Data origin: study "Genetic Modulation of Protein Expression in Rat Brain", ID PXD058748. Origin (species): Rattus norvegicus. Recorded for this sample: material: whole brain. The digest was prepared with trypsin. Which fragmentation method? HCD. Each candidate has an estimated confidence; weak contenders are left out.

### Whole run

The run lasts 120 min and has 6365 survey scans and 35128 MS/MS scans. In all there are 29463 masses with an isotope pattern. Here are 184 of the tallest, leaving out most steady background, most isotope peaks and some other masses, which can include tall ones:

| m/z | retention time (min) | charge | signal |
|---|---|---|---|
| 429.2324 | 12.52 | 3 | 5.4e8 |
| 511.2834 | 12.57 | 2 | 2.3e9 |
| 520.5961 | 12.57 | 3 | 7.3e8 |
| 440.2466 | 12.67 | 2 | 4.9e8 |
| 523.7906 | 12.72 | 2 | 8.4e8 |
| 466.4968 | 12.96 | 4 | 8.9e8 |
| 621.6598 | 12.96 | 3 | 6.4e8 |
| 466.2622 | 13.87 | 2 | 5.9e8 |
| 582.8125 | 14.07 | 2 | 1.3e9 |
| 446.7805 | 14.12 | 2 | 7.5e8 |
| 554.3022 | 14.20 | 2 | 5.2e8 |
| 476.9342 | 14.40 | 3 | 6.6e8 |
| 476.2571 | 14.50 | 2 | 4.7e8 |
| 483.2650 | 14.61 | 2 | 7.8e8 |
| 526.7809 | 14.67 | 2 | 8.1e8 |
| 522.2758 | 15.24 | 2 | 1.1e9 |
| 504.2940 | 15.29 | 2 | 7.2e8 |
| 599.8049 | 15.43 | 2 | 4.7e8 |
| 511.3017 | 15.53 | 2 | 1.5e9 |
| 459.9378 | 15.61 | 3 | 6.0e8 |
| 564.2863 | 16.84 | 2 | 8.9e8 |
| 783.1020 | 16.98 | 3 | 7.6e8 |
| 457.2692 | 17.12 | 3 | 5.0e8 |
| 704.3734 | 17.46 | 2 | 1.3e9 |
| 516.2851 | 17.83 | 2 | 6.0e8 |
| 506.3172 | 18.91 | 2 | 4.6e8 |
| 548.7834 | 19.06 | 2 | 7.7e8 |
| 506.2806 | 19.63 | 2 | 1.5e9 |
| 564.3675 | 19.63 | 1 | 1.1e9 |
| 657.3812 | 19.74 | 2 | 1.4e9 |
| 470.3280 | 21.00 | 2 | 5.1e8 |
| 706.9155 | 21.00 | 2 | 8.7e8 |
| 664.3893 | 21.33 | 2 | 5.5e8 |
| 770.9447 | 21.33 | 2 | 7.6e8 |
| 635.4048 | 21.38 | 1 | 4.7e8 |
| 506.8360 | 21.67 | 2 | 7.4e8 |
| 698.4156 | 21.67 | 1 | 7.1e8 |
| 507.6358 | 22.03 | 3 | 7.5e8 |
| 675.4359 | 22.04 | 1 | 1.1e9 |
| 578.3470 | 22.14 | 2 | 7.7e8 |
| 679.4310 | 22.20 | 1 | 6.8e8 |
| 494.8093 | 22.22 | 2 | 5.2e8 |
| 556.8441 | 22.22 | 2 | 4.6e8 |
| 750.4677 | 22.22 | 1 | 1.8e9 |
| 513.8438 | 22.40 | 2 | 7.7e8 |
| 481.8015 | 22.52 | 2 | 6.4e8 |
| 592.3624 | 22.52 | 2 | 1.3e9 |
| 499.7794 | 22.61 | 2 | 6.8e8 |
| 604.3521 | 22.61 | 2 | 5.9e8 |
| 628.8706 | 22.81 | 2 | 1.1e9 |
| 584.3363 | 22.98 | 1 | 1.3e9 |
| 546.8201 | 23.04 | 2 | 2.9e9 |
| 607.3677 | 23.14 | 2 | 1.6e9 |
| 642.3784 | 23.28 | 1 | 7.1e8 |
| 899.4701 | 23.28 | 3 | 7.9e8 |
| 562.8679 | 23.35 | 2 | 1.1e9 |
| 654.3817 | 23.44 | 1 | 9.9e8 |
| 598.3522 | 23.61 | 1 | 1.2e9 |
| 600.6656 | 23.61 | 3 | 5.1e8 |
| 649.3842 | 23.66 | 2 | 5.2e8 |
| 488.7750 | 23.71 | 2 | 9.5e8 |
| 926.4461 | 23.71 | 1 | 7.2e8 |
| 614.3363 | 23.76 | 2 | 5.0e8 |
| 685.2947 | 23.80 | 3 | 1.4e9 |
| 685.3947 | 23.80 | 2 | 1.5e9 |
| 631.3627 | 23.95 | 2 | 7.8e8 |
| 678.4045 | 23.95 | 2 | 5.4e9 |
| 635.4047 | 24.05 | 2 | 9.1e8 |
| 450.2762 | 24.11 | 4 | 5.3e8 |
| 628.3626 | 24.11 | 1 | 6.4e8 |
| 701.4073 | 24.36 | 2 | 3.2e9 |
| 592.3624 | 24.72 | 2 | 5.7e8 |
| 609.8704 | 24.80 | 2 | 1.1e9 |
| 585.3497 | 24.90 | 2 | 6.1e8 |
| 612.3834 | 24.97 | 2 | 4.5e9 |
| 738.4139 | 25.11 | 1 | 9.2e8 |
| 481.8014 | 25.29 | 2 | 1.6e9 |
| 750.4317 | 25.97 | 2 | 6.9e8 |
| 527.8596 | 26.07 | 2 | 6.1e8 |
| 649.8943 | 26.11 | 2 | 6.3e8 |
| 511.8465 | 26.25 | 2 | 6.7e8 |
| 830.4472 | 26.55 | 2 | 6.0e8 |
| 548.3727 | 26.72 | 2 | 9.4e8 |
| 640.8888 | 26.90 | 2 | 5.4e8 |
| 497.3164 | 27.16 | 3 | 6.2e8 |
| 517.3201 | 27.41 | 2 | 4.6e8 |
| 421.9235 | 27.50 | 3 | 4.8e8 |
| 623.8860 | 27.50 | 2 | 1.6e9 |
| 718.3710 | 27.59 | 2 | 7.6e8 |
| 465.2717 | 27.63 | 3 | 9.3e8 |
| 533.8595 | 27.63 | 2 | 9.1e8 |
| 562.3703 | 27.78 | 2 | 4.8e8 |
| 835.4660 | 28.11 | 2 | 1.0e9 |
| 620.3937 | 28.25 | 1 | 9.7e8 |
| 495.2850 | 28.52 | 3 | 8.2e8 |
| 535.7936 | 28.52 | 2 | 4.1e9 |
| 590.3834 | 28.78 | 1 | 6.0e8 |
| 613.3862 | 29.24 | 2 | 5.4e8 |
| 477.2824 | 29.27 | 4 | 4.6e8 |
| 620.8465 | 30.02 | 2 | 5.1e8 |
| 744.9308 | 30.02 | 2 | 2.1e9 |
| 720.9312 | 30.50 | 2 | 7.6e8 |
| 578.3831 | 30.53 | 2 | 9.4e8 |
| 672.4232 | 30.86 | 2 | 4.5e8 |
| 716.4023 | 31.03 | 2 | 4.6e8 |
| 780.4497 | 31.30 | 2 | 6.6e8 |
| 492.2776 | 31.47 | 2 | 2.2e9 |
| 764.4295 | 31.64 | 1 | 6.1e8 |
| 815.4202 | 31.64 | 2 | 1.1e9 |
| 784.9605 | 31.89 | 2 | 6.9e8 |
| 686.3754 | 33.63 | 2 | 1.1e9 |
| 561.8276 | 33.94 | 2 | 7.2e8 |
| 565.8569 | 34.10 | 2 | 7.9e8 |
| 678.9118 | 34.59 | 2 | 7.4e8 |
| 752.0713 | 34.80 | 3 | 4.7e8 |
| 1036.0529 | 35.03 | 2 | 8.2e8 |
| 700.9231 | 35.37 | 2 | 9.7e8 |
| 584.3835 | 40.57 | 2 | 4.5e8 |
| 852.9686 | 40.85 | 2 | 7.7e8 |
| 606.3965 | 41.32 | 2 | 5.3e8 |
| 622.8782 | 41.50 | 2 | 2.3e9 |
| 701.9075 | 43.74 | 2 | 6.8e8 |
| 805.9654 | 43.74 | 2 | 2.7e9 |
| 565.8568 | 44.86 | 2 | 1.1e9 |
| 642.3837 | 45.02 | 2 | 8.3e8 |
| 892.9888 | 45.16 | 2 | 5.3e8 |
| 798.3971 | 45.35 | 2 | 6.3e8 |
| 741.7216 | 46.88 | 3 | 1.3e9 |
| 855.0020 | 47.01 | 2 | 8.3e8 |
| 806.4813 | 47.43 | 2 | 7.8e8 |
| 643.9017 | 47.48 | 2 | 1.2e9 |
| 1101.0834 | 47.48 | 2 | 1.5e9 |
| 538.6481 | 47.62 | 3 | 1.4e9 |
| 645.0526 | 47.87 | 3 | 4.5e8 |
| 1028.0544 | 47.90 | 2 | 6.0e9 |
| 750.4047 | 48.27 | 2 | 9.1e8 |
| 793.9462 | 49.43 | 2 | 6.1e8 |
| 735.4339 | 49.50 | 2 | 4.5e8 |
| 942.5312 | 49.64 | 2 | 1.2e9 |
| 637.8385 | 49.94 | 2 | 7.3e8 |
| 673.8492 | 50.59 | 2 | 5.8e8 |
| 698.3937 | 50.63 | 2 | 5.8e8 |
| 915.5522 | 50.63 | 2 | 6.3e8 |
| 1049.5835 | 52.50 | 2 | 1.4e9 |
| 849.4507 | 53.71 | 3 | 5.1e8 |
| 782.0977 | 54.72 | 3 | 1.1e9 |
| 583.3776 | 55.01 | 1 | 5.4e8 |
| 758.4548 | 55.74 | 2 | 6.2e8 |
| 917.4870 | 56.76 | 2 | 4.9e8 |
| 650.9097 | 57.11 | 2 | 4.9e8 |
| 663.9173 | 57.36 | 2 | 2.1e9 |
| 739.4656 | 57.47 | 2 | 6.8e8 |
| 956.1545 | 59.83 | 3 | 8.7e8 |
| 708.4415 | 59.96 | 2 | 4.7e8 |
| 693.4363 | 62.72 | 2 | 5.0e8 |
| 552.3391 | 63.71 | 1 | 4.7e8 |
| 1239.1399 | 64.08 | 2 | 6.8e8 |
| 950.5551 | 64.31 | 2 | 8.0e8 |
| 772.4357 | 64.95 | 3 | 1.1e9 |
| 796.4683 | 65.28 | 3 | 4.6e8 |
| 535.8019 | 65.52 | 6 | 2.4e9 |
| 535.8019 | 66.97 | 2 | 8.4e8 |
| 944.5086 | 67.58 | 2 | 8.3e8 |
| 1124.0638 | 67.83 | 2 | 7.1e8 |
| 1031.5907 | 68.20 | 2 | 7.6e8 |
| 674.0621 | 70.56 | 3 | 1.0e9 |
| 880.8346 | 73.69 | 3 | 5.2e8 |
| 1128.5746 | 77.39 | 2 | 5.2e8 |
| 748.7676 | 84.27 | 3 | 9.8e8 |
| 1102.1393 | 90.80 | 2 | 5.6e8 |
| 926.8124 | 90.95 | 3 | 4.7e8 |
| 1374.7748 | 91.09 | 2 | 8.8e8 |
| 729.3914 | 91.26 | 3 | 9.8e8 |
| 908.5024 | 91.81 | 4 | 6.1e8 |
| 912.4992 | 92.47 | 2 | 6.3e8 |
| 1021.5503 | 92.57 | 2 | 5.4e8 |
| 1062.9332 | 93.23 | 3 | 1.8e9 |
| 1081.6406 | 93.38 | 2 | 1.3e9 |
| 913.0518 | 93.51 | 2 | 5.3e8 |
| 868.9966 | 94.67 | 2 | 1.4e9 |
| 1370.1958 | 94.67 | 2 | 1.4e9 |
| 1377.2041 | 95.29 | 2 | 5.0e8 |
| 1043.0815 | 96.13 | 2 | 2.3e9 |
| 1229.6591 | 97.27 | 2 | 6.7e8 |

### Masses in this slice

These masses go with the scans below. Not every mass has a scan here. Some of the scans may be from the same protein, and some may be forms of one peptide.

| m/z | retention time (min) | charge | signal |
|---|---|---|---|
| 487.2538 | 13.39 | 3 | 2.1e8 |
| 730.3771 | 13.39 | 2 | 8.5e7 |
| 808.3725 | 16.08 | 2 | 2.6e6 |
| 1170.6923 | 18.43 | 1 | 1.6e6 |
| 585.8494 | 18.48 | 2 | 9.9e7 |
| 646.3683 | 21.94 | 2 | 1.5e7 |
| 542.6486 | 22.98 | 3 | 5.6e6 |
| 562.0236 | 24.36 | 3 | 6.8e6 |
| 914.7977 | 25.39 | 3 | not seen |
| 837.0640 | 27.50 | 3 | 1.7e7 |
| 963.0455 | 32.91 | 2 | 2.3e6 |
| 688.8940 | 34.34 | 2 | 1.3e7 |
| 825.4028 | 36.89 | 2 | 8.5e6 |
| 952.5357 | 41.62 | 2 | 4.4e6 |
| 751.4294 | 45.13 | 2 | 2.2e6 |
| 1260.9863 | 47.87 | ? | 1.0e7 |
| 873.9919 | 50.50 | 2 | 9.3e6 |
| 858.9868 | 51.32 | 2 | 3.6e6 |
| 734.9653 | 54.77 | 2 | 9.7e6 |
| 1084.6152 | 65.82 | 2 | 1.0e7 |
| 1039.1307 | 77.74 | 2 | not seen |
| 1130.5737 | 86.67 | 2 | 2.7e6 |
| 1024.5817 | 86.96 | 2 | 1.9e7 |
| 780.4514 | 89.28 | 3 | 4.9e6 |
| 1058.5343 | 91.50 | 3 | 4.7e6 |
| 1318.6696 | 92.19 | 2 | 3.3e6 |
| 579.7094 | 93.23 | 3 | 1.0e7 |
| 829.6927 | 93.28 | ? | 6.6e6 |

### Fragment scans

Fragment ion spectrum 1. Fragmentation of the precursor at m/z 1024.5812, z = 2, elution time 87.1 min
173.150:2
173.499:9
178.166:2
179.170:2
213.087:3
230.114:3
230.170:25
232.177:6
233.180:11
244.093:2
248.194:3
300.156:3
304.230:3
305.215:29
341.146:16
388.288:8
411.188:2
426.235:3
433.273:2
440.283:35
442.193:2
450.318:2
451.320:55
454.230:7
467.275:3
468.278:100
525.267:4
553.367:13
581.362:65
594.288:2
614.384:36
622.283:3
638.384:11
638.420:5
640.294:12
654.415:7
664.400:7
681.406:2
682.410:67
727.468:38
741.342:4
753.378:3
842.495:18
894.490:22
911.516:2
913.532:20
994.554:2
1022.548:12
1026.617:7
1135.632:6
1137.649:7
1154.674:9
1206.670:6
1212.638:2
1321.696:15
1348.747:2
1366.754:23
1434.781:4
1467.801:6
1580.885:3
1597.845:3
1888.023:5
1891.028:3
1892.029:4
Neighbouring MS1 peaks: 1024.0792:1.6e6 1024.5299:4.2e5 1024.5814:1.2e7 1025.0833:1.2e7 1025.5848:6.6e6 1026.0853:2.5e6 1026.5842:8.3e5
What each peak is: 451.320 = y1 +K[TMTpro]; 614.384 = y2 +Y; 727.468 = y3 +L; 842.495 = y4 +D; 913.532 = y5 +A; 1026.617 = y6 +L; 1154.674 = y7 +Q; 1366.754 = y9 +PD; 1467.801 = y10 +T; 1580.885 = y11 +I; 468.278 = b1 +[TMTpro]-Y; 581.362 = b2 +I; 682.410 = b3 +T; 894.490 = b5 +PD; 1022.548 = b6 +Q; 1135.632 = b7 +L; 1206.670 = b8 +A; 1321.696 = b9 +D; 1434.781 = b10 +L; 1597.845 = b11 +Y; 1137.649 = y7-NH3; 1348.747 = y9-H2O; 664.400 = b3-H2O; 440.283 = a1; 553.367 = a2; 654.415 = a3; 994.554 = a6; 213.087 = internal PD; 244.093 = internal DQ; 300.156 = internal LAD; 341.146 = internal PDQ; 442.193 = internal TPDQ; 454.230 = internal PDQL; 525.267 = internal PDQLA; 640.294 = internal PDQLAD; 305.215 = tag ion
Peptide matches: {"[TMTpro]-YITPDQLADLYK[TMTpro]": "firm"}
From: Alpha-enolase (Eno1, P04764)

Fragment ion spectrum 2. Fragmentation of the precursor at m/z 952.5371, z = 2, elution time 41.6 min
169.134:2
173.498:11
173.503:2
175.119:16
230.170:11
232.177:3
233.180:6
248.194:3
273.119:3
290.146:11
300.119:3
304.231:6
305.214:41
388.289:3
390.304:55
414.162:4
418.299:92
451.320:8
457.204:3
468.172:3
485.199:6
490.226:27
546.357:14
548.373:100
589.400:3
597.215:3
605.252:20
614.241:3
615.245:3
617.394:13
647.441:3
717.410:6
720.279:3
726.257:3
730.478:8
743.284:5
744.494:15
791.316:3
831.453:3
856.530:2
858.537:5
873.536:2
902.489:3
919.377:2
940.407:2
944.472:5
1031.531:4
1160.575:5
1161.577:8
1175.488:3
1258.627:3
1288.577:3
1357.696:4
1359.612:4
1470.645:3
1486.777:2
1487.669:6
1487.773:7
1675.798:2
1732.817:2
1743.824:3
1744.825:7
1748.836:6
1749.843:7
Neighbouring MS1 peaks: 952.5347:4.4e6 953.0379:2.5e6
What each peak is: 451.320 = y1 +K[TMTpro]; 548.373 = y2 +P; 647.441 = y3 +V; 744.494 = y4 +P; 873.536 = y5 +E; 1486.777 = y11; 418.299 = b1 +[TMTpro]-I; 717.410 = b4 +PSD; 831.453 = b5 +N; 902.489 = b6 +A; 1031.531 = b7 +E; 1160.575 = b8 +E; 390.304 = a1; 300.119 = internal PSD; 414.162 = internal PSDN; 485.199 = internal PSDNA; 614.241 = internal PSDNAE; 305.214 = tag ion
Peptide matches: {"[TMTpro]-IPSDNAEEPVPK[TMTpro]": "firm"}
From: Activity-dependent neuroprotector homeobox protein (Adnp, Q9JKL8)
Further peaks fit a co-eluting peptide: [TMTpro]-IQALQQQADDAEDR [z=2] - 175.119 = y1; 290.146 = y2; 490.226 = y4; 546.357 = b2; 605.252 = y5; 617.394 = b3; 720.279 = y6; 730.478 = b4; 791.316 = y7; 858.537 = b5; 919.377 = y8; 1175.488 = y10; 1288.577 = y11; 1359.612 = y12; 1487.669 = y13

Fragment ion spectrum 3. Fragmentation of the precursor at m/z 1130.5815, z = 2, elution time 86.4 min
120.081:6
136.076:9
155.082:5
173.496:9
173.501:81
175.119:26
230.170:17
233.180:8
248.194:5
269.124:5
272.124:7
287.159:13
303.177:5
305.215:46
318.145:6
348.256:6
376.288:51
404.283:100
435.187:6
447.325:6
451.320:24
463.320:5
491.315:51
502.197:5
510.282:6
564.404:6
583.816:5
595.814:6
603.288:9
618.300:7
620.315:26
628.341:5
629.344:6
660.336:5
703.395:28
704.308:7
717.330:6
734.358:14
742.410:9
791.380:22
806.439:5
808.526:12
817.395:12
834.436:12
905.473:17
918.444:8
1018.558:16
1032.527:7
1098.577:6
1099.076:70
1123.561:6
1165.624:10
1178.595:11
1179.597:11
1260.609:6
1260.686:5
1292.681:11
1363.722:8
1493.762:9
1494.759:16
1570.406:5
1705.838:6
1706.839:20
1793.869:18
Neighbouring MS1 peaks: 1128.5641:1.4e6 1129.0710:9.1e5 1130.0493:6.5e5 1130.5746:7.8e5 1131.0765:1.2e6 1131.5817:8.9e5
What each peak is: 175.119 = y1 +R; 303.177 = y3 +AG; 620.315 = y6 +PGY; 734.358 = y7 +N; 404.283 = b1 +[TMTpro]-V; 491.315 = b2 +S; 703.395 = b4 +PD; 834.436 = b5 +M; 905.473 = b6 +A; 1018.558 = b7 +I; 1165.624 = b8 +F; 603.288 = y6-NH3; 717.330 = y7-NH3; 817.395 = y8-CH4SO; 918.444 = y9-CH4SO; 1178.595 = y11-CH4SO; 1493.762 = y14-CH4SO; 1705.838 = y16-CH4SO; 376.288 = a1; 463.320 = a2; 806.439 = a5; 1098.577 = p-CH4SO++; 155.082 = internal PG; 269.124 = internal NPG; 318.145 = internal PGY; 120.081 = Imm-F; 136.076 = Imm-Y; 305.215 = tag ion; 1179.597 = y11-CH4SO M+1
Peptide matches: {"[TMTpro]-VSPDMAIFITM[Oxidation]NPGYAGR": "good"}
From: Cytoplasmic dynein 1 heavy chain 1 (Dync1h1, P38650)

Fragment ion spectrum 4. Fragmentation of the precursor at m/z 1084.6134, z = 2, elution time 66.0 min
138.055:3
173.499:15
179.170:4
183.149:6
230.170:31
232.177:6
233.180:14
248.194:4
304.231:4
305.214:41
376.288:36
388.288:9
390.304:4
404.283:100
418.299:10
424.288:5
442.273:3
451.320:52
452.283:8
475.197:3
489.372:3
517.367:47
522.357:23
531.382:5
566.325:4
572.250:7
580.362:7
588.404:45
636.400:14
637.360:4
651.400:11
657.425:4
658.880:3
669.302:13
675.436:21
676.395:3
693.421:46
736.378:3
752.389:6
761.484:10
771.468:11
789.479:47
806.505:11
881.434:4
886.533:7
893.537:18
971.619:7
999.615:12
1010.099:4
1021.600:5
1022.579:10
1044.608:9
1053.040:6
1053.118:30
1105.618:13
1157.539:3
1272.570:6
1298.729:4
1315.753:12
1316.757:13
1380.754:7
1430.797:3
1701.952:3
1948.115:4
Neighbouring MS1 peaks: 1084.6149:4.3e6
What each peak is: 451.320 = y1 +K[TMTpro]; 522.357 = y2 +A; 636.400 = y3 +N; 693.421 = y4 +G; 806.505 = y5 +I; 893.537 = y6 +S; 1022.579 = y7 +E; 404.283 = b1 +[TMTpro]-V; 517.367 = b2 +L; 588.404 = b3 +A; 675.436 = b4 +S; 789.479 = b5 +N; 886.533 = b6 +P; 999.615 = b7 +I; 676.395 = y4-NH3; 1105.618 = y8-CH4SO; 1315.753 = y10-CH4SO; 657.425 = b4-H2O; 771.468 = b5-H2O; 1298.729 = b10-CH4SO; 376.288 = a1; 489.372 = a2; 761.484 = a5; 971.619 = a7; 305.214 = tag ion; 1316.757 = y10-CH4SO M+1
Peptide matches: {"[TMTpro]-VLASNPIM[Oxidation]ESIGNAK[TMTpro]": "firm"}
From: Unconventional myosin-Va (Myo5a, A0A8I5ZJ51)

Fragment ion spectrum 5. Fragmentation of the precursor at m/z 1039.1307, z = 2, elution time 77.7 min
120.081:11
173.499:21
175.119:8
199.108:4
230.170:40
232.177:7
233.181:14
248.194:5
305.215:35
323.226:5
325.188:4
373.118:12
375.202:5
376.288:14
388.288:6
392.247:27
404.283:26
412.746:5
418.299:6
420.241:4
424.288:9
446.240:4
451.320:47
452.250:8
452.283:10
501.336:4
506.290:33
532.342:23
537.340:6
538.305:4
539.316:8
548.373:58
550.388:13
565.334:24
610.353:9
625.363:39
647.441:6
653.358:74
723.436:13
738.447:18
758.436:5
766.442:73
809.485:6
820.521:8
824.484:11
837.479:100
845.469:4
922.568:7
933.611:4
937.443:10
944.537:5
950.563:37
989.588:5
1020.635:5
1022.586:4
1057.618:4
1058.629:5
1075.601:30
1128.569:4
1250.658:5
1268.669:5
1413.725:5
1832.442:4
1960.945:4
What each peak is: 451.320 = y1 +K[TMTpro]; 550.388 = y2 +V; 820.521 = y5 +NGV; 933.611 = y6 +L; 1020.635 = y7 +S; 404.283 = b1 +[TMTpro]-V; 532.342 = b2 +Q; 758.436 = b4 +PE; 845.469 = b5 +S; 944.537 = b6 +V; 1057.618 = b7 +I; 376.288 = a1; 305.215 = tag ion; 1058.629 = b7 M+1
Peptide matches: {"[TMTpro]-VQPESVISLNGVVK[TMTpro]": "firm"}
From: 5-hydroxytryptamine receptor 7 (Htr7, P32305)

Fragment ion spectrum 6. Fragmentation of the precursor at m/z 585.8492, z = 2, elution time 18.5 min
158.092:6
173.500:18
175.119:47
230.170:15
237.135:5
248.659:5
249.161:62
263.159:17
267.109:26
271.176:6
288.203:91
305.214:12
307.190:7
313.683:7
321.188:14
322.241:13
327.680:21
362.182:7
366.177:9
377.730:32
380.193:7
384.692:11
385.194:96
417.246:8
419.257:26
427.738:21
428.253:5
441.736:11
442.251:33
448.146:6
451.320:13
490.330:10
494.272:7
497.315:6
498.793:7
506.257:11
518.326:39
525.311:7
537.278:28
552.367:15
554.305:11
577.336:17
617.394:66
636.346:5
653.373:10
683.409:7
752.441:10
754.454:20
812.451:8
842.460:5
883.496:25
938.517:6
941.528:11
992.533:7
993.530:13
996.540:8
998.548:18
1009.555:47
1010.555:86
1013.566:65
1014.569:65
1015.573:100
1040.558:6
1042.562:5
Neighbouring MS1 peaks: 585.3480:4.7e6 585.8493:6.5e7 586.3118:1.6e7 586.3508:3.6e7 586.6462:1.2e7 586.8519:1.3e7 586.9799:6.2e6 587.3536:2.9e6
What each peak is: 175.119 = y1 +R; 288.203 = y2 +L; 417.246 = y3 +E; 554.305 = y4 +H; 653.373 = y5 +V; 752.441 = y6 +V; 419.257 = b1 +[TMTpro]-N; 518.326 = b2 +V; 617.394 = b3 +V; 754.454 = b4 +H; 377.730 = b4++; 883.496 = b5 +E; 442.251 = b5++; 498.793 = b6++ +L; 158.092 = y1-NH3; 271.176 = y2-NH3; 537.278 = y4-NH3; 636.346 = y5-NH3; 490.330 = a2; 577.336 = p-NH3++; 362.182 = internal HEL-H2O; 366.177 = internal VHE; 380.193 = internal HEL; 305.214 = tag ion
Peptide matches: {"[TMTpro]-NVVHELR": "firm"}
From: Cytoplasmic dynein 1 heavy chain 1 (Dync1h1, P38650)

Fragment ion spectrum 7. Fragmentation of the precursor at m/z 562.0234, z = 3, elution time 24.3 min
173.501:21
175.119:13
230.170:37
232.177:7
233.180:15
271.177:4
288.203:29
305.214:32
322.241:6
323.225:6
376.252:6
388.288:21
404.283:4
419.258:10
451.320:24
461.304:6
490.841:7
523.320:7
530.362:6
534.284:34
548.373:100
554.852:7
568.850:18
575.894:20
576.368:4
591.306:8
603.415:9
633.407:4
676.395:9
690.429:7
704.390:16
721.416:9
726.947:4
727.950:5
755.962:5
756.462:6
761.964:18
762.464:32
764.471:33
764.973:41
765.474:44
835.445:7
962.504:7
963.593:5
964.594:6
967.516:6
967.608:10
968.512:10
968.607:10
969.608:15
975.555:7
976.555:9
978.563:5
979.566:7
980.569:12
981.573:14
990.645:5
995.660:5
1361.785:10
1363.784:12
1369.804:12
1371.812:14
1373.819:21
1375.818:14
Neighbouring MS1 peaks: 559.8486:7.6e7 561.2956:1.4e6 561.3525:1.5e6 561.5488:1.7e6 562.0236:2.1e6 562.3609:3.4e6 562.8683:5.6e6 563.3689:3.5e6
What each peak is: 451.320 = y1 +K[TMTpro]; 548.373 = y2 +P; 490.841 = y3++ +K[TMTpro]; 575.894 = y5++ +GL; 633.407 = y6++ +D; 419.258 = b1 +[TMTpro]-N; 534.284 = b2 +D; 591.306 = b3 +G; 704.390 = b4 +L; 568.850 = b5++ +K[TMTpro]; 530.362 = y2-H2O; 676.395 = a4; 603.415 = internal GLK[TMTpro]; 305.214 = tag ion
Peptide matches: {"[TMTpro]-NDGLK[TMTpro]PK[TMTpro]": "firm"}
From: Activity-dependent neuroprotector homeobox protein (Adnp, Q9JKL8)

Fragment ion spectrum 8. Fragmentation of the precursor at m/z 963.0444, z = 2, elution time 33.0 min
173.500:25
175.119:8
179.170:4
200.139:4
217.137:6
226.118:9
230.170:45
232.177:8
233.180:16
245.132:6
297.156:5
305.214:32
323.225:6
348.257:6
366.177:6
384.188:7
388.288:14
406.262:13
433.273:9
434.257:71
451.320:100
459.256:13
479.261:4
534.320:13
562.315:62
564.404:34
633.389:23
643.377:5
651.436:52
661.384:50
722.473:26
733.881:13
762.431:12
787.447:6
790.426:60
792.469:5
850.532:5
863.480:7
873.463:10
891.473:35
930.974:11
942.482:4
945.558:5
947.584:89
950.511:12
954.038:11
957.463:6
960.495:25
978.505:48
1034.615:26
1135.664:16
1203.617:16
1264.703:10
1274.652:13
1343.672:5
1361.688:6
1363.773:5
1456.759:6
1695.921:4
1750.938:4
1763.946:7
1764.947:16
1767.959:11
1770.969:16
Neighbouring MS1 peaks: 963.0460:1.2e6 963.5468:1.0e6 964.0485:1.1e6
What each peak is: 451.320 = y1 +K[TMTpro]; 564.404 = y2 +L; 651.436 = y3 +S; 722.473 = y4 +A; 850.532 = y5 +Q; 947.584 = y6 +P; 1034.615 = y7 +S; 1135.664 = y8 +T; 1264.703 = y9 +E; 1363.773 = y10 +V; 434.257 = b1 +[TMTpro]-E; 562.315 = b2 +Q; 661.384 = b3 +V; 790.426 = b4 +E; 891.473 = b5 +T; 978.505 = b6 +S; 1203.617 = b8 +PQ; 1274.652 = b9 +A; 1361.688 = b10 +S; 643.377 = b3-H2O; 873.463 = b5-H2O; 960.495 = b6-H2O; 1343.672 = b10-H2O; 1456.759 = b11-H2O; 406.262 = a1; 534.320 = a2; 633.389 = a3; 762.431 = a4; 863.480 = a5; 950.511 = a6; 954.038 = p-H2O++; 226.118 = internal PQ; 297.156 = internal PQA; 384.188 = internal SPQA; 305.214 = tag ion
Peptide matches: {"[TMTpro]-EQVETSPQASLK[TMTpro]": "firm"}
From: Histone-lysine N-methyltransferase NSD3 (Nsd3, D3ZK47)

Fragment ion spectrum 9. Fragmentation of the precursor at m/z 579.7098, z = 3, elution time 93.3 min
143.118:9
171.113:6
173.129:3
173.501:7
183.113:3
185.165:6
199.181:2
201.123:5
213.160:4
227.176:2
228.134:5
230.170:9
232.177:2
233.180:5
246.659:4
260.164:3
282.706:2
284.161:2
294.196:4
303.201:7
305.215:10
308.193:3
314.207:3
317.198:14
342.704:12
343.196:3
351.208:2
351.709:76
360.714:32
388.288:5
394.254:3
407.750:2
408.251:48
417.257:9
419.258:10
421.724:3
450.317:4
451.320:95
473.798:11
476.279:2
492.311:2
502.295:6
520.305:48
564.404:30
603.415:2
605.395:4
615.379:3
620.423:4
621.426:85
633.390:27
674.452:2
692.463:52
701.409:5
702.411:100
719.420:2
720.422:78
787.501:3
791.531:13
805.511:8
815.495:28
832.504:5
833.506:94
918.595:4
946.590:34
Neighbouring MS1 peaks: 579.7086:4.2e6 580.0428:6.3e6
What each peak is: 451.320 = y1 +K[TMTpro]; 564.404 = y2 +L; 282.706 = y2++; 621.426 = y3 +G; 692.463 = y4 +A; 791.531 = y5 +V; 419.258 = b1 +[TMTpro]-N; 520.305 = b2 +T; 633.390 = b3 +I; 720.422 = b4 +S; 833.506 = b5 +L; 946.590 = b6 +L; 603.415 = y3-H2O; 674.452 = y4-H2O; 502.295 = b2-H2O; 615.379 = b3-H2O; 702.411 = b4-H2O; 815.495 = b5-H2O; 492.311 = a2; 605.395 = a3; 805.511 = a5; 918.595 = a6; 143.118 = internal VA-CO; 171.113 = internal VA; 173.129 = internal IS-CO; 183.113 = internal IS-H2O; 185.165 = internal LV-CO; 199.181 = internal LL-CO; 201.123 = internal IS; 213.160 = internal LV; 227.176 = internal LL; 228.134 = internal VAG; 314.207 = internal ISL; 305.215 = tag ion
Peptide matches: {"[TMTpro]-NTISLLVAGLK[TMTpro]": "firm"}
From: Cytoplasmic dynein 1 heavy chain 1 (Dync1h1, P38650)

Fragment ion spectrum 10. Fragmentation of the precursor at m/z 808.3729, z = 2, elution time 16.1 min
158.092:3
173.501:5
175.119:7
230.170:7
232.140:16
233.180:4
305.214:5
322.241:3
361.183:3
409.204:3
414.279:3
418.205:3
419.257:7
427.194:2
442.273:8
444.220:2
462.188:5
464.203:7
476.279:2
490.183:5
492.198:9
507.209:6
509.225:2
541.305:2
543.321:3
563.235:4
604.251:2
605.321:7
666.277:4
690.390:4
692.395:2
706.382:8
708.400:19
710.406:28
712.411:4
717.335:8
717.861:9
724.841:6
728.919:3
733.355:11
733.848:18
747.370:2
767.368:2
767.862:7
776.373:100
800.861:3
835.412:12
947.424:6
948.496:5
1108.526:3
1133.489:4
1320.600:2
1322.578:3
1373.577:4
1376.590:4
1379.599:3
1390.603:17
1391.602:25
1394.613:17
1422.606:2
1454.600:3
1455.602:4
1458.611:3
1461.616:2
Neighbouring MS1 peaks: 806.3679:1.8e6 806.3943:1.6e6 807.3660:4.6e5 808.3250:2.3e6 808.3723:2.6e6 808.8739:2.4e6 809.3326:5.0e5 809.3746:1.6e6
What each peak is: 175.119 = y1 +R; 232.140 = y2 +G; 361.183 = y3 +E; 419.257 = b1 +[TMTpro]-N; 476.279 = b2 +G; 605.321 = b3 +E; 835.412 = b5 +TE; 948.496 = b6 +L; 1108.526 = b7 +C[Carbamidomethyl]; 158.092 = y1-NH3; 444.220 = y4-CH4SO; 604.251 = y5-CH4SO; 717.335 = y6-CH4SO; 947.424 = y8-CH4SO; 1133.489 = y10-CH4SO; 1320.600 = b9-CH4SO; 776.373 = p-CH4SO++; 305.214 = tag ion
Peptide matches: {"[TMTpro]-NGETELC[Carbamidomethyl]M[Oxidation]EGR": "firm"}
From: Activator of 90 kDa heat shock protein ATPase homolog 1 (Ahsa1, M0R811)

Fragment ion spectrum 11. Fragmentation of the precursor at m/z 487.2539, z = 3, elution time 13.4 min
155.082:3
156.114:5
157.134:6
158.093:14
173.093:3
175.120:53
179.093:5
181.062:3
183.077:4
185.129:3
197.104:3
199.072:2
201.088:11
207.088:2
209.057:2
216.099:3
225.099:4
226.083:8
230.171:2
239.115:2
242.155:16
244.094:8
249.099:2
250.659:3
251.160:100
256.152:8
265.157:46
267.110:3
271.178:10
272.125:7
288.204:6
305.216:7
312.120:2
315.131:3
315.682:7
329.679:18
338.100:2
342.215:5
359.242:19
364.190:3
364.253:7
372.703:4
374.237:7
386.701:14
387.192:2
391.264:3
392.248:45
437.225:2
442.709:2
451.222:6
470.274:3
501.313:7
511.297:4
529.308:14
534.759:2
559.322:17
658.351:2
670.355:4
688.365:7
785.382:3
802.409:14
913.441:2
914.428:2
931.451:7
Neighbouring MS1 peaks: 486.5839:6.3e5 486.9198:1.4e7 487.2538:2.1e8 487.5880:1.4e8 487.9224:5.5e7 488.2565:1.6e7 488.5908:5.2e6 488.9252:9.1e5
What each peak is: 175.120 = y1 +R; 288.204 = y2 +L; 359.242 = y3 +A; 559.322 = y5 +AE; 688.365 = y6 +E; 802.409 = y7 +N; 931.451 = y8 +E; 534.759 = y9++ +H; 392.248 = b1 +[TMTpro]-S; 529.308 = b2 +H; 265.157 = b2++; 658.351 = b3 +E; 329.679 = b3++; 386.701 = b4++ +N; 451.222 = b5++ +E; 158.093 = y1-NH3; 271.178 = y2-NH3; 342.215 = y3-NH3; 470.274 = y4-H2O; 670.355 = y6-H2O; 785.382 = y7-NH3; 913.441 = y8-H2O; 914.428 = y8-NH3; 511.297 = b2-H2O; 256.152 = b2-H2O++; 442.709 = b5-NH3++; 364.253 = a1; 501.313 = a2; 157.134 = internal AL-CO; 173.093 = internal EA-CO; 183.077 = internal EA-H2O; 185.129 = internal AL; 201.088 = internal EA; 216.099 = internal EN-CO; 226.083 = internal EN-H2O; 239.115 = internal HE-CO; 244.094 = internal EN; 249.099 = internal HE-H2O; 267.110 = internal HE; 272.125 = internal AEA; 315.131 = internal NEA; 305.216 = tag ion
Peptide matches: {"[TMTpro]-SHENEAEALR": "firm"}
From: Unconventional myosin-Va (Myo5a, A0A8I5ZJ51)

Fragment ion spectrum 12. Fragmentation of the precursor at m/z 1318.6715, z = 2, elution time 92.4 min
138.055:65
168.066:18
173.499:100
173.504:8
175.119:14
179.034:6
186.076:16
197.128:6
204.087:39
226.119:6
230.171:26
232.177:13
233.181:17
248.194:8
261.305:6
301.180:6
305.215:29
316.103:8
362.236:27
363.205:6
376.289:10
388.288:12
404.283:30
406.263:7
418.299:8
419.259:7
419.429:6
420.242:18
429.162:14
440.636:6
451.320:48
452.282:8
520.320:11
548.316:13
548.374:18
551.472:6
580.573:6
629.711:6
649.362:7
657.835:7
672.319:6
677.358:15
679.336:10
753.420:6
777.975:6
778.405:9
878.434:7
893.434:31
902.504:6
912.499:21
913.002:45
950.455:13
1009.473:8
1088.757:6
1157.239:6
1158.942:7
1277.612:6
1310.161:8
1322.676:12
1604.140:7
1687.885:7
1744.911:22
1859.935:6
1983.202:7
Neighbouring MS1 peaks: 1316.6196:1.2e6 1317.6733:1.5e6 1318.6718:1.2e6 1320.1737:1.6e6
What each peak is: 175.119 = y1 +R; 679.336 = y6; 878.434 = y8 +AQ; 1009.473 = y9 +M; 1322.676 = y12 +LSI; 362.236 = b1 +[TMTpro]-G; 548.316 = b2 +W; 677.358 = b3 +E; 778.405 = b4 +T; 893.434 = b5 +D; 950.455 = b6 +G; 520.320 = a2; 649.362 = a3; 1310.161 = p-NH3++; 305.215 = tag ion
Peptide matches: {"[TMTpro]-GWETDGPPAVLSIMAQSTSTQR": "firm"}
From: E3 ubiquitin-protein ligase UBR4 (Ubr4, Q2TL32)

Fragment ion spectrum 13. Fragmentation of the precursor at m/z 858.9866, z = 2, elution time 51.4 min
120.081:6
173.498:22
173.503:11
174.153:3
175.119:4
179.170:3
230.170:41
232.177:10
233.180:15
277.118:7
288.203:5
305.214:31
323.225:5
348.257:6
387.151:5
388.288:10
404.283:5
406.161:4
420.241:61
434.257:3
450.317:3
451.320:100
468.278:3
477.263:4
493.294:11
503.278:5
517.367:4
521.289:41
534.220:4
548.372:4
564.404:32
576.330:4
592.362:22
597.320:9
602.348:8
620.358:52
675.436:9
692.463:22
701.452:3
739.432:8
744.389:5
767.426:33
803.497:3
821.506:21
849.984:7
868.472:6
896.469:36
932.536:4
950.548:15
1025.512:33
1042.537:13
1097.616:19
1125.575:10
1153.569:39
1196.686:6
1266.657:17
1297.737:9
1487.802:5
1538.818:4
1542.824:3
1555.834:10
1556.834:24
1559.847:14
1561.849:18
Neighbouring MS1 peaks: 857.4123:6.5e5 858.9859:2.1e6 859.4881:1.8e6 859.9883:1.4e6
What each peak is: 451.320 = y1 +K[TMTpro]; 564.404 = y2 +I; 692.463 = y3 +Q; 821.506 = y4 +E; 950.548 = y5 +E; 1097.616 = y6 +F; 1196.686 = y7 +V; 1297.737 = y8 +T; 420.241 = b1 +[TMTpro]-D; 521.289 = b2 +T; 620.358 = b3 +V; 767.426 = b4 +F; 896.469 = b5 +E; 1025.512 = b6 +E; 1153.569 = b7 +Q; 1266.657 = b8 +I; 675.436 = y3-NH3; 803.497 = y4-H2O; 932.536 = y5-H2O; 503.278 = b2-H2O; 602.348 = b3-H2O; 493.294 = a2; 592.362 = a3; 739.432 = a4; 868.472 = a5; 1125.575 = a7; 849.984 = p-H2O++; 277.118 = internal FE; 387.151 = internal EEQ; 406.161 = internal FEE; 534.220 = internal FEEQ; 120.081 = Imm-F; 305.214 = tag ion
Peptide matches: {"[TMTpro]-DTVFEEQIK[TMTpro]": "firm"}
From: Unconventional myosin-Va (Myo5a, A0A8I5ZJ51)

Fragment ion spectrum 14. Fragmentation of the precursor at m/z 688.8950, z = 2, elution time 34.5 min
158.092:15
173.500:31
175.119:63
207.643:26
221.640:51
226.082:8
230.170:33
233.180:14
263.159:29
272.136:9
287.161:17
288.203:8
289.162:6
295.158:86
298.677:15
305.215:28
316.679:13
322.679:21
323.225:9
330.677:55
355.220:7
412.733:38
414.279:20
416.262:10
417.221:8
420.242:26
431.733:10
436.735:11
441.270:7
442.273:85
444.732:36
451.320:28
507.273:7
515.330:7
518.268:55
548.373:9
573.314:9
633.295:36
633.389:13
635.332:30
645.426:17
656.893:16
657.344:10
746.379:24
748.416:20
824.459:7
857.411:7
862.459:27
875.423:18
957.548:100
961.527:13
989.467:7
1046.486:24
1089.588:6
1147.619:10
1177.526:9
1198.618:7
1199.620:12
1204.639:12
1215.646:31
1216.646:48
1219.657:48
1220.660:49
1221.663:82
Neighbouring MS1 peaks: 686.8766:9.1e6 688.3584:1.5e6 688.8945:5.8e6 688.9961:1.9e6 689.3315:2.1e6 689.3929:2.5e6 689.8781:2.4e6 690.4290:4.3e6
What each peak is: 175.119 = y1 +R; 288.203 = y2 +L; 416.262 = y3 +Q; 515.330 = y4 +V; 957.548 = y8; 420.242 = b1 +[TMTpro]-D; 507.273 = b2 +S; 635.332 = b3 +Q; 748.416 = b4 +L; 862.459 = b5 +N; 961.527 = b6 +V; 1089.588 = b7 +Q; 158.092 = y1-NH3; 305.215 = tag ion
Peptide matches: {"[TMTpro]-DSQLNVQLR": "firm"}
From: DENN domain containing 5B (Dennd5b, A0A8I5ZYN4)

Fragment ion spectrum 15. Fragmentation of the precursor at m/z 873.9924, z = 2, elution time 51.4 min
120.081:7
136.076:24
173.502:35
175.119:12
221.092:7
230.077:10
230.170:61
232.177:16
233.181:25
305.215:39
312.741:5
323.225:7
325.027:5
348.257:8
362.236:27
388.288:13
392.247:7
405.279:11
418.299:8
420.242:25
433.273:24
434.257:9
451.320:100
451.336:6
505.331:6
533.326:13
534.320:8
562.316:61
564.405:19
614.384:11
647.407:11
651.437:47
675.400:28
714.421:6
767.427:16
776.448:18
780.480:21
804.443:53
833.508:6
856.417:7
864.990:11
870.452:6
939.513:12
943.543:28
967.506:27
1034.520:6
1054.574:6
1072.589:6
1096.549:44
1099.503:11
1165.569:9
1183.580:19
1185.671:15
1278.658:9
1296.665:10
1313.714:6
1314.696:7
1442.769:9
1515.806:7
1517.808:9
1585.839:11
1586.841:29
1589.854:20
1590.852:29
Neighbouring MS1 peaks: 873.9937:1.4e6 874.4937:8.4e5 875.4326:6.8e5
What each peak is: 451.320 = y1 +K[TMTpro]; 564.405 = y2 +L; 651.437 = y3 +S; 780.480 = y4 +E; 943.543 = y5 +Y; 1072.589 = y6 +E; 1185.671 = y7 +L; 362.236 = b1 +[TMTpro]-G; 433.273 = b2 +A; 562.316 = b3 +E; 675.400 = b4 +L; 804.443 = b5 +E; 967.506 = b6 +Y; 1096.549 = b7 +E; 1183.580 = b8 +S; 1296.665 = b9 +L; 1054.574 = y6-H2O; 1165.569 = b8-H2O; 1278.658 = b9-H2O; 405.279 = a2; 534.320 = a3; 647.407 = a4; 776.448 = a5; 939.513 = a6; 864.990 = p-H2O++; 136.076 = Imm-Y; 305.215 = tag ion
Peptide matches: {"[TMTpro]-GAELEYESLK[TMTpro]": "firm"}
From: Unconventional myosin-Va (Myo5a, A0A8I5ZJ51)

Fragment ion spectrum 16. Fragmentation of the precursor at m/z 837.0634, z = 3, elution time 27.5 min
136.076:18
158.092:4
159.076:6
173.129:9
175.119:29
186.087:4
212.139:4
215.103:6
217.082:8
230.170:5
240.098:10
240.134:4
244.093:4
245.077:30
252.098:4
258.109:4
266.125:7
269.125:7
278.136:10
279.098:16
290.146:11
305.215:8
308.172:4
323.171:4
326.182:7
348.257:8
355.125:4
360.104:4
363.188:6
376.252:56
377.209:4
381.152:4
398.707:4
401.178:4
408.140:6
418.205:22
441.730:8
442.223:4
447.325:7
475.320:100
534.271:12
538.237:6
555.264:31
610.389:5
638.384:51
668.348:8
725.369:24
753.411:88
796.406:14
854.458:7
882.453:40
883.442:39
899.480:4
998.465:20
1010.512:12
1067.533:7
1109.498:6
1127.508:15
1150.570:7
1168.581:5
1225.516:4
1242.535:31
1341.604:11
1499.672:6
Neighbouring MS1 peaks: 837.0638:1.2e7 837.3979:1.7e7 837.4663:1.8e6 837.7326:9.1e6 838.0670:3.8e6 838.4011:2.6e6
What each peak is: 175.119 = y1 +R; 290.146 = y2 +D; 418.205 = y3 +Q; 555.264 = y4 +H; 278.136 = y4++; 668.348 = y5 +L; 725.369 = y6 +G; 363.188 = y6++; 796.406 = y7 +A; 398.707 = y7++; 883.442 = y8 +S; 442.223 = y8++; 998.465 = y9 +D; 1127.508 = y10 +E; 1242.535 = y11 +D; 1341.604 = y12 +V; 1499.672 = y14 +GT; 376.252 = b1 +[TMTpro]-A; 475.320 = b2 +V; 638.384 = b3 +Y; 753.411 = b4 +D; 882.453 = b5 +E; 1010.512 = b6 +Q; 1067.533 = b7 +G; 1168.581 = b8 +T; 158.092 = y1-NH3; 401.178 = y3-NH3; 538.237 = y4-NH3; 1109.498 = y10-H2O; 1225.516 = y11-NH3; 1150.570 = b8-H2O; 348.257 = a1; 447.325 = a2; 610.389 = a3; 854.458 = a5; 159.076 = internal GT; 186.087 = internal QG; 215.103 = internal VD; 217.082 = internal DE-CO; 240.098 = internal EQ-H2O; 244.093 = internal QD; 245.077 = internal DE; 258.109 = internal EQ; 266.125 = internal HQ; 279.098 = internal YD; 308.172 = internal GLH; 360.104 = internal DED; 381.152 = internal HQD; 408.140 = internal YDE; 136.076 = Imm-Y; 305.215 = tag ion
Peptide matches: {"[TMTpro]-AVYDEQGTVDEDSAGLHQDR": "firm"}
From: DnaJ heat shock protein family (Hsp40) member C9 (Dnajc9, A0ABK0KXH0)

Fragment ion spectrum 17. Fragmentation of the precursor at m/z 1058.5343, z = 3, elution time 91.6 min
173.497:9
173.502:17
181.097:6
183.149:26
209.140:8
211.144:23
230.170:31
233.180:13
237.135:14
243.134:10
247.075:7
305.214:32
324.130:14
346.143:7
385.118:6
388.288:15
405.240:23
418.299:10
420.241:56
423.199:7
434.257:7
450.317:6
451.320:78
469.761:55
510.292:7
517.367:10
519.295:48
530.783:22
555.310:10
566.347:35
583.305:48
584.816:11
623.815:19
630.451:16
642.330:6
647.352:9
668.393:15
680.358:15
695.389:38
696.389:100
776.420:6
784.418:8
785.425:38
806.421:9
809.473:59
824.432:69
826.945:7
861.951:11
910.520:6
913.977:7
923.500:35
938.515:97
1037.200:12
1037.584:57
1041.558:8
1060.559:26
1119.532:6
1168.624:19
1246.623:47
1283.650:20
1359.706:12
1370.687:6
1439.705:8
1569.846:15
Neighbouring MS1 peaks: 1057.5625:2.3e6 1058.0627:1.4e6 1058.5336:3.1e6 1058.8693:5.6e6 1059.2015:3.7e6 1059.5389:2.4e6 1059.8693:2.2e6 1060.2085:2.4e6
What each peak is: 451.320 = y1 +K[TMTpro]; 566.347 = y2 +D; 695.389 = y3 +E; 824.432 = y4 +E; 923.500 = y5 +V; 1060.559 = y6 +H; 530.783 = y6++; 1246.623 = y8 +GE; 623.815 = y8++; 1359.706 = y9 +I; 680.358 = y9++; 1569.846 = y11 +PL; 785.425 = y11++; 420.241 = b1 +[TMTpro]-D; 583.305 = b2 +Y; 696.389 = b3 +I; 809.473 = b4 +I; 938.515 = b5 +E; 1037.584 = b6 +V; 1168.624 = b7 +M; 1283.650 = b8 +D; 1370.687 = b9 +S; 806.421 = y4-H2O; 776.420 = y11-H2O++; 1439.705 = b10-H2O; 555.310 = a2; 668.393 = a3; 910.520 = a5; 1037.200 = p-CH4SO+++; 183.149 = internal PL-CO; 209.140 = internal HV-CO; 211.144 = internal PL; 237.135 = internal HV; 243.134 = internal IE; 247.075 = internal MD; 324.130 = internal GEH; 346.143 = internal VMD; 423.199 = internal GEHV; 510.292 = internal PLIGE; 647.352 = internal PLIGEH; 305.214 = tag ion
Peptide matches: {"[TMTpro]-DYIIEVMDSSM[Oxidation]PLIGEHVEEDK[TMTpro]": "firm"}
From: Synapsin-3 (Syn3, O70441)

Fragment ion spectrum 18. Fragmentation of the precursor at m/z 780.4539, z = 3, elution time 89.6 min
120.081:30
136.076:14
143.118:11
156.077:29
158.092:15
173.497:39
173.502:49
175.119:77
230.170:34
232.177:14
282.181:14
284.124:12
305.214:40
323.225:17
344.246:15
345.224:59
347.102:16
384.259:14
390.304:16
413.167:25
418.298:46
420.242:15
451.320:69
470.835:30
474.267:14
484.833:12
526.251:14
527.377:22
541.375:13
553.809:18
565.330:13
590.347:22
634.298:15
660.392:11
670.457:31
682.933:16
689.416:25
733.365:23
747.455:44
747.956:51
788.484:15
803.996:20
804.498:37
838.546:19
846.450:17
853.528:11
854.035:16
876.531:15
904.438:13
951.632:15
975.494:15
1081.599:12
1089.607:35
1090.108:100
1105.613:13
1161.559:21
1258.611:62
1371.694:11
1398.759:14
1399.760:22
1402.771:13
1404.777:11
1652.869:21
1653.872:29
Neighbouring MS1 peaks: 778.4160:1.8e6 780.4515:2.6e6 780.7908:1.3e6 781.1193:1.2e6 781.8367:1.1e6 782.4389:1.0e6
What each peak is: 175.119 = y1 +R; 345.224 = y3 +GL; 474.267 = y4 +E; 634.298 = y5 +C[Carbamidomethyl]; 733.365 = y6 +V; 846.450 = y7 +I; 975.494 = y8 +E; 1161.559 = y10 +GE; 1258.611 = y11 +P; 1371.694 = y12 +L; 1652.869 = y15 +PAL; 418.298 = b1 +[TMTpro]-I; 344.246 = b3++ +LR; 484.833 = b6++ +PAL; 541.375 = b7++ +L; 682.933 = b10++ +PGE; 747.455 = b11++ +E; 803.996 = b12++ +I; 853.528 = b13++ +V; 158.092 = y1-NH3; 670.457 = b3-NH3; 384.259 = b4-NH3++; 838.546 = b5-NH3; 951.632 = b6-NH3; 390.304 = a1; 282.181 = internal PAL; 284.124 = internal PGE; 347.102 = internal C[Carbamidomethyl]EG; 413.167 = internal PGEE; 526.251 = internal PGEEI; 305.214 = tag ion; 747.956 = b11++ M+1; 804.498 = b12++ M+1; 854.035 = b13++ M+1; 1653.872 = y15 M+1
Peptide matches: {"[TMTpro]-ILRPALLPGEEIVC[Carbamidomethyl]EGLR": "firm"}
From: SET binding factor 2 (Sbf2, A0A8I6A009)

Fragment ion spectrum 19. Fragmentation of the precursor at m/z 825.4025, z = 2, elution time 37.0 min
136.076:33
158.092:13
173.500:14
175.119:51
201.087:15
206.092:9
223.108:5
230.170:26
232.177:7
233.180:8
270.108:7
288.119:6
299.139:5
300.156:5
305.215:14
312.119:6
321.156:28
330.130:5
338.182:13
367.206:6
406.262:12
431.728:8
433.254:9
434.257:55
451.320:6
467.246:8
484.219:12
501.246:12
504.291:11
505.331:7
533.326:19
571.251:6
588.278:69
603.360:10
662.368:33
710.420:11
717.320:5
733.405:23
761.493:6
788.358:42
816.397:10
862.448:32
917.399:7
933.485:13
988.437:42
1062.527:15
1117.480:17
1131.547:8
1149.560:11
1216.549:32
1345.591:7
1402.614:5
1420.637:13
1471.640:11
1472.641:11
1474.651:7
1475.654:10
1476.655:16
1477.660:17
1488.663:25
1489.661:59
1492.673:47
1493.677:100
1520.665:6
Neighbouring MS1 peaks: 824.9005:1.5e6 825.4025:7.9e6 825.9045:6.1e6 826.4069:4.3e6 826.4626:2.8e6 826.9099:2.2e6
What each peak is: 175.119 = y1 +R; 338.182 = y2 +Y; 501.246 = y3 +Y; 588.278 = y4 +S; 717.320 = y5 +E; 788.358 = y6 +A; 917.399 = y7 +E; 988.437 = y8 +A; 1117.480 = y9 +E; 1216.549 = y10 +V; 434.257 = b1 +[TMTpro]-E; 533.326 = b2 +V; 662.368 = b3 +E; 733.405 = b4 +A; 862.448 = b5 +E; 933.485 = b6 +A; 1062.527 = b7 +E; 1149.560 = b8 +S; 158.092 = y1-NH3; 321.156 = y2-NH3; 484.219 = y3-NH3; 571.251 = y4-NH3; 1131.547 = b8-H2O; 406.262 = a1; 505.331 = a2; 816.397 = p-H2O++; 201.087 = internal EA; 270.108 = internal AES-H2O; 288.119 = internal AES; 300.156 = internal VEA; 312.119 = internal EAE-H2O; 330.130 = internal EAE; 136.076 = Imm-Y; 305.215 = tag ion
Peptide matches: {"[TMTpro]-EVEAEAESYYR": "firm"}
From: Phospholipid phosphatase-related protein type 3 (Plppr3, Q7TMB0)

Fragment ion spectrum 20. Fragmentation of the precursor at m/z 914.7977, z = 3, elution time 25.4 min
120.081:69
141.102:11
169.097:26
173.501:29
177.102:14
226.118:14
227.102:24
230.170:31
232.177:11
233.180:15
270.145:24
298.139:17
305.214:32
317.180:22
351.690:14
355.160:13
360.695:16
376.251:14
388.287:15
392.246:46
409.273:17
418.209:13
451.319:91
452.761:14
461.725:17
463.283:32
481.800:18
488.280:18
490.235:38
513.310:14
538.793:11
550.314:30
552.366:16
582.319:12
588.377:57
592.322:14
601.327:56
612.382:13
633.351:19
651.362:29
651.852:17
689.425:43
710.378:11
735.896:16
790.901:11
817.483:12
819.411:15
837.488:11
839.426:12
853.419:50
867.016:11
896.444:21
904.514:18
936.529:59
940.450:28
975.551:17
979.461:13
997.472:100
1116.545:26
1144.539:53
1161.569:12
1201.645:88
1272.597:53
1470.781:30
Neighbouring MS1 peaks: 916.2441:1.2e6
What each peak is: 451.319 = y1 +K[TMTpro]; 588.377 = y2 +H; 689.425 = y3 +T; 817.483 = y4 +Q; 904.514 = y5 +S; 452.761 = y5++; 975.551 = y6 +A; 488.280 = y6++; 1201.645 = y8 +PE; 601.327 = y8++; 651.852 = y9++ +T; 1470.781 = y11 +PA; 735.896 = y11++; 392.246 = b1 +[TMTpro]-S; 463.283 = b2 +A; 550.314 = b3 +S; 651.362 = b4 +T; 853.419 = b6 +SD; 940.450 = b7 +S; 997.472 = b8 +G; 1144.539 = b9 +F; 1272.597 = b10 +Q; 592.322 = y8-H2O++; 633.351 = b4-H2O; 979.461 = b8-H2O; 1116.545 = a9; 141.102 = internal PA-CO; 169.097 = internal PA; 226.118 = internal QP; 227.102 = internal PE; 270.145 = internal PAT; 298.139 = internal PEA; 120.081 = Imm-F; 305.214 = tag ion
Peptide matches: {"[TMTpro]-SASTSDSGFQPATPEASQTHK[TMTpro]": "firm"}
From: DENN domain containing 1B (Dennd1b, A0A8I6G9D3)

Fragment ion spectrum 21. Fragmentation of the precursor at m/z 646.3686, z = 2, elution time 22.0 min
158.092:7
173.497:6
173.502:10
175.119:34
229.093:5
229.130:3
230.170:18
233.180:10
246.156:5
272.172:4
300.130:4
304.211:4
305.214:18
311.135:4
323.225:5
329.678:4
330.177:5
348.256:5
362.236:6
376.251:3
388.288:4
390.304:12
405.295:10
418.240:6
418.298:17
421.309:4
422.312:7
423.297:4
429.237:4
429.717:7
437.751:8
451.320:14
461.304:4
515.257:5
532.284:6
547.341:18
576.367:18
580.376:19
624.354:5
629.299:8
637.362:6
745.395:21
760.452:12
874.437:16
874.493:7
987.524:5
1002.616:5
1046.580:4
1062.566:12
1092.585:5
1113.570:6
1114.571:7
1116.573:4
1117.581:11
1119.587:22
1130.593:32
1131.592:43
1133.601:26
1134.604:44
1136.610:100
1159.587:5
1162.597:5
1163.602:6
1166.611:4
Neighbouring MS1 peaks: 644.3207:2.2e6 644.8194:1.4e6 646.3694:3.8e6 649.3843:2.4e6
What each peak is: 175.119 = y1 +R; 246.156 = y2 +A; 418.240 = y4 +AT; 532.284 = y5 +N; 745.395 = y7 +VN; 874.437 = y8 +E; 418.298 = b1 +[TMTpro]-I; 547.341 = b2 +E; 760.452 = b4 +VN; 874.493 = b5 +N; 1046.580 = b7 +AT; 158.092 = y1-NH3; 229.130 = y2-NH3; 330.177 = y3-NH3; 515.257 = y5-NH3; 629.299 = y6-NH3; 390.304 = a1; 637.362 = p-H2O++; 300.130 = internal NNA; 305.214 = tag ion
Peptide matches: {"[TMTpro]-IEVNNATAR": "firm"}
From: RNA binding protein fox-1 homolog 1 (Rbfox1, A0ABK0LAL5)

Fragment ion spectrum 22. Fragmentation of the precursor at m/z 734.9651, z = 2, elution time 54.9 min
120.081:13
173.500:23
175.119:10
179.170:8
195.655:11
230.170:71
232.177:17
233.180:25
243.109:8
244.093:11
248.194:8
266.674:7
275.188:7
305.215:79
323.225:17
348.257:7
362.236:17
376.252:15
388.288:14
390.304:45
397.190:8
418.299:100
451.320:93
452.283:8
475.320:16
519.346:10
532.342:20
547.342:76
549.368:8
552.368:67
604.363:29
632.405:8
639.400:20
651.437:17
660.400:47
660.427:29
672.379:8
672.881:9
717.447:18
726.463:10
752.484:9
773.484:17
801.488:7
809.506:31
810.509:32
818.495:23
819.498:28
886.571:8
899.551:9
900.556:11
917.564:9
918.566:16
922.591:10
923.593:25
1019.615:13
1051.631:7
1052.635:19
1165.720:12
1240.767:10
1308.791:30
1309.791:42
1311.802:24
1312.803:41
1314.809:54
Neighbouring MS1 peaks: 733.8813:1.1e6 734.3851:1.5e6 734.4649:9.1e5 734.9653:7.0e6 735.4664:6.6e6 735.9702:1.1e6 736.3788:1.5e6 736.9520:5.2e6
What each peak is: 451.320 = y1 +K[TMTpro]; 552.368 = y2 +T; 651.437 = y3 +V; 752.484 = y4 +T; 809.506 = y5 +G; 922.591 = y6 +L; 1051.631 = y7 +E; 418.299 = b1 +[TMTpro]-L; 547.342 = b2 +E; 660.427 = b3 +L; 717.447 = b4 +G; 818.495 = b5 +T; 917.564 = b6 +V; 899.551 = b6-H2O; 390.304 = a1; 519.346 = a2; 305.215 = tag ion; 810.509 = y5 M+1; 900.556 = b6-H2O M+1
Peptide matches: {"[TMTpro]-LELGTVTK[TMTpro]": "firm"}
From: Arpin (Arpin, A0A8I5ZPJ3)

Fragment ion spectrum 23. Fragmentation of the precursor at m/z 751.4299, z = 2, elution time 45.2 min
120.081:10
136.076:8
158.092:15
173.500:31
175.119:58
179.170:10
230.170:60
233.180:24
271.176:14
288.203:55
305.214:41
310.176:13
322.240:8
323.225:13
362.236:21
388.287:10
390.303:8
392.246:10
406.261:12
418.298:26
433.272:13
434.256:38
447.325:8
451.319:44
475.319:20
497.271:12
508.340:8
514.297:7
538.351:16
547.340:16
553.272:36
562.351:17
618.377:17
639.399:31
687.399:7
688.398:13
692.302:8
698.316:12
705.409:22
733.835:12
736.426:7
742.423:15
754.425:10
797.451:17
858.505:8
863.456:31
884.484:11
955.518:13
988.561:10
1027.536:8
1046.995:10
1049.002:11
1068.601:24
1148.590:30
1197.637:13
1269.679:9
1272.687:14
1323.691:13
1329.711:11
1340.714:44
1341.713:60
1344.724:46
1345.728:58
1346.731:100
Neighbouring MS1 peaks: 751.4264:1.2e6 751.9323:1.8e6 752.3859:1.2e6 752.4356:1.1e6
What each peak is: 175.119 = y1 +R; 288.203 = y2 +L; 514.297 = y4 +PE; 797.451 = y7 +PVS; 884.484 = y8 +S; 955.518 = y9 +A; 1068.601 = y10 +L; 434.256 = b1 +[TMTpro]-E; 547.340 = b2 +L; 618.377 = b3 +A; 705.409 = b4 +S; 988.561 = b7 +PVS; 158.092 = y1-NH3; 271.176 = y2-NH3; 497.271 = y4-NH3; 687.399 = b4-H2O; 406.261 = a1; 742.423 = p-H2O++; 305.214 = tag ion
Peptide matches: {"[TMTpro]-ELASPVSPELR": "firm"}
From: E3 ubiquitin-protein ligase UBR4 (Ubr4, Q2TL32)

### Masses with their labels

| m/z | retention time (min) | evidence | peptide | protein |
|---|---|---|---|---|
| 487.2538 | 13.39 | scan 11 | [TMTpro]-SHENEAEALR | Myo5a |
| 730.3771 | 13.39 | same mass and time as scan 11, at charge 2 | [TMTpro]-SHENEAEALR | Myo5a |
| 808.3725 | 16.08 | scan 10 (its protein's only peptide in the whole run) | [TMTpro]-NGETELC[Carbamidomethyl]M[Oxidation]EGR | Ahsa1 (rests on one peptide) |
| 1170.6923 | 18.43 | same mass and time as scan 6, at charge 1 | [TMTpro]-NVVHELR | Dync1h1 |
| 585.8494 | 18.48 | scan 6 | [TMTpro]-NVVHELR | Dync1h1 |
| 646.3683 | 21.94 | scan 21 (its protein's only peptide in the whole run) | [TMTpro]-IEVNNATAR | Rbfox1 (rests on one peptide) |
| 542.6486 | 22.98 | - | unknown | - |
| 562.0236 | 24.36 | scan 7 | [TMTpro]-NDGLK[TMTpro]PK[TMTpro] | Adnp |
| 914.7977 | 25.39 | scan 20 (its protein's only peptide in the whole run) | [TMTpro]-SASTSDSGFQPATPEASQTHK[TMTpro] | Dennd1b (rests on one peptide) |
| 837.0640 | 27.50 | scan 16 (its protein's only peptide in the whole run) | [TMTpro]-AVYDEQGTVDEDSAGLHQDR | Dnajc9 (rests on one peptide) |
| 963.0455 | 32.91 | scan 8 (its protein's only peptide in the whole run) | [TMTpro]-EQVETSPQASLK[TMTpro] | Nsd3 (rests on one peptide) |
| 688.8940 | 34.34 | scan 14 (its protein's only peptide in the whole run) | [TMTpro]-DSQLNVQLR | Dennd5b (rests on one peptide) |
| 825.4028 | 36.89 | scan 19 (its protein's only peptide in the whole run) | [TMTpro]-EVEAEAESYYR | Plppr3 (rests on one peptide) |
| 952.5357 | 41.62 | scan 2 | [TMTpro]-IPSDNAEEPVPK[TMTpro] | Adnp |
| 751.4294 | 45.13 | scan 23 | [TMTpro]-ELASPVSPELR | Ubr4 |
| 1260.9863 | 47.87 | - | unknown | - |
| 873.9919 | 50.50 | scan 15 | [TMTpro]-GAELEYESLK[TMTpro] | Myo5a |
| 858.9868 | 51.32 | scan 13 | [TMTpro]-DTVFEEQIK[TMTpro] | Myo5a |
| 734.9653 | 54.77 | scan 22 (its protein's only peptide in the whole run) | [TMTpro]-LELGTVTK[TMTpro] | Arpin (rests on one peptide) |
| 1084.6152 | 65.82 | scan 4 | [TMTpro]-VLASNPIM[Oxidation]ESIGNAK[TMTpro] | Myo5a |
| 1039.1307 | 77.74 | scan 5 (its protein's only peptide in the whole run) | [TMTpro]-VQPESVISLNGVVK[TMTpro] | Htr7 (rests on one peptide) |
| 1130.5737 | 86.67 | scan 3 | [TMTpro]-VSPDMAIFITM[Oxidation]NPGYAGR | Dync1h1 |
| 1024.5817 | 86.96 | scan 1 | [TMTpro]-YITPDQLADLYK[TMTpro] | Eno1 |
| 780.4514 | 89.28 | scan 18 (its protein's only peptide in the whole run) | [TMTpro]-ILRPALLPGEEIVC[Carbamidomethyl]EGLR | Sbf2 (rests on one peptide) |
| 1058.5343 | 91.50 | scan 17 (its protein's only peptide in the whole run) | [TMTpro]-DYIIEVMDSSM[Oxidation]PLIGEHVEEDK[TMTpro] | Syn3 (rests on one peptide) |
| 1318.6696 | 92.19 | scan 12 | [TMTpro]-GWETDGPPAVLSIMAQSTSTQR | Ubr4 |
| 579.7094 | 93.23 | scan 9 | [TMTpro]-NTISLLVAGLK[TMTpro] | Dync1h1 |
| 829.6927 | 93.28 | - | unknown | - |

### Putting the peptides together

- Scans 2 and 7: 2 peptides of Activity-dependent neuroprotector homeobox protein (Adnp, Q9JKL8). These scans cover residues 149-155 and 903-914 of its 1103 residues.
- Scans 3, 6 and 9: 3 peptides of Cytoplasmic dynein 1 heavy chain 1 (Dync1h1, P38650). These scans cover residues 797-807, 955-961 and 2006-2023 of its 4644 residues.
- Scans 4, 11, 13 and 15: 4 peptides of Unconventional myosin-Va (Myo5a, A0A8I5ZJ51). These scans cover residues 196-210, 570-578, 1198-1207 and 1356-1365 of its 1877 residues.
- Scans 12 and 23: 2 peptides of E3 ubiquitin-protein ligase UBR4 (Ubr4, Q2TL32). These scans cover residues 175-185 and 499-520 of its 5194 residues.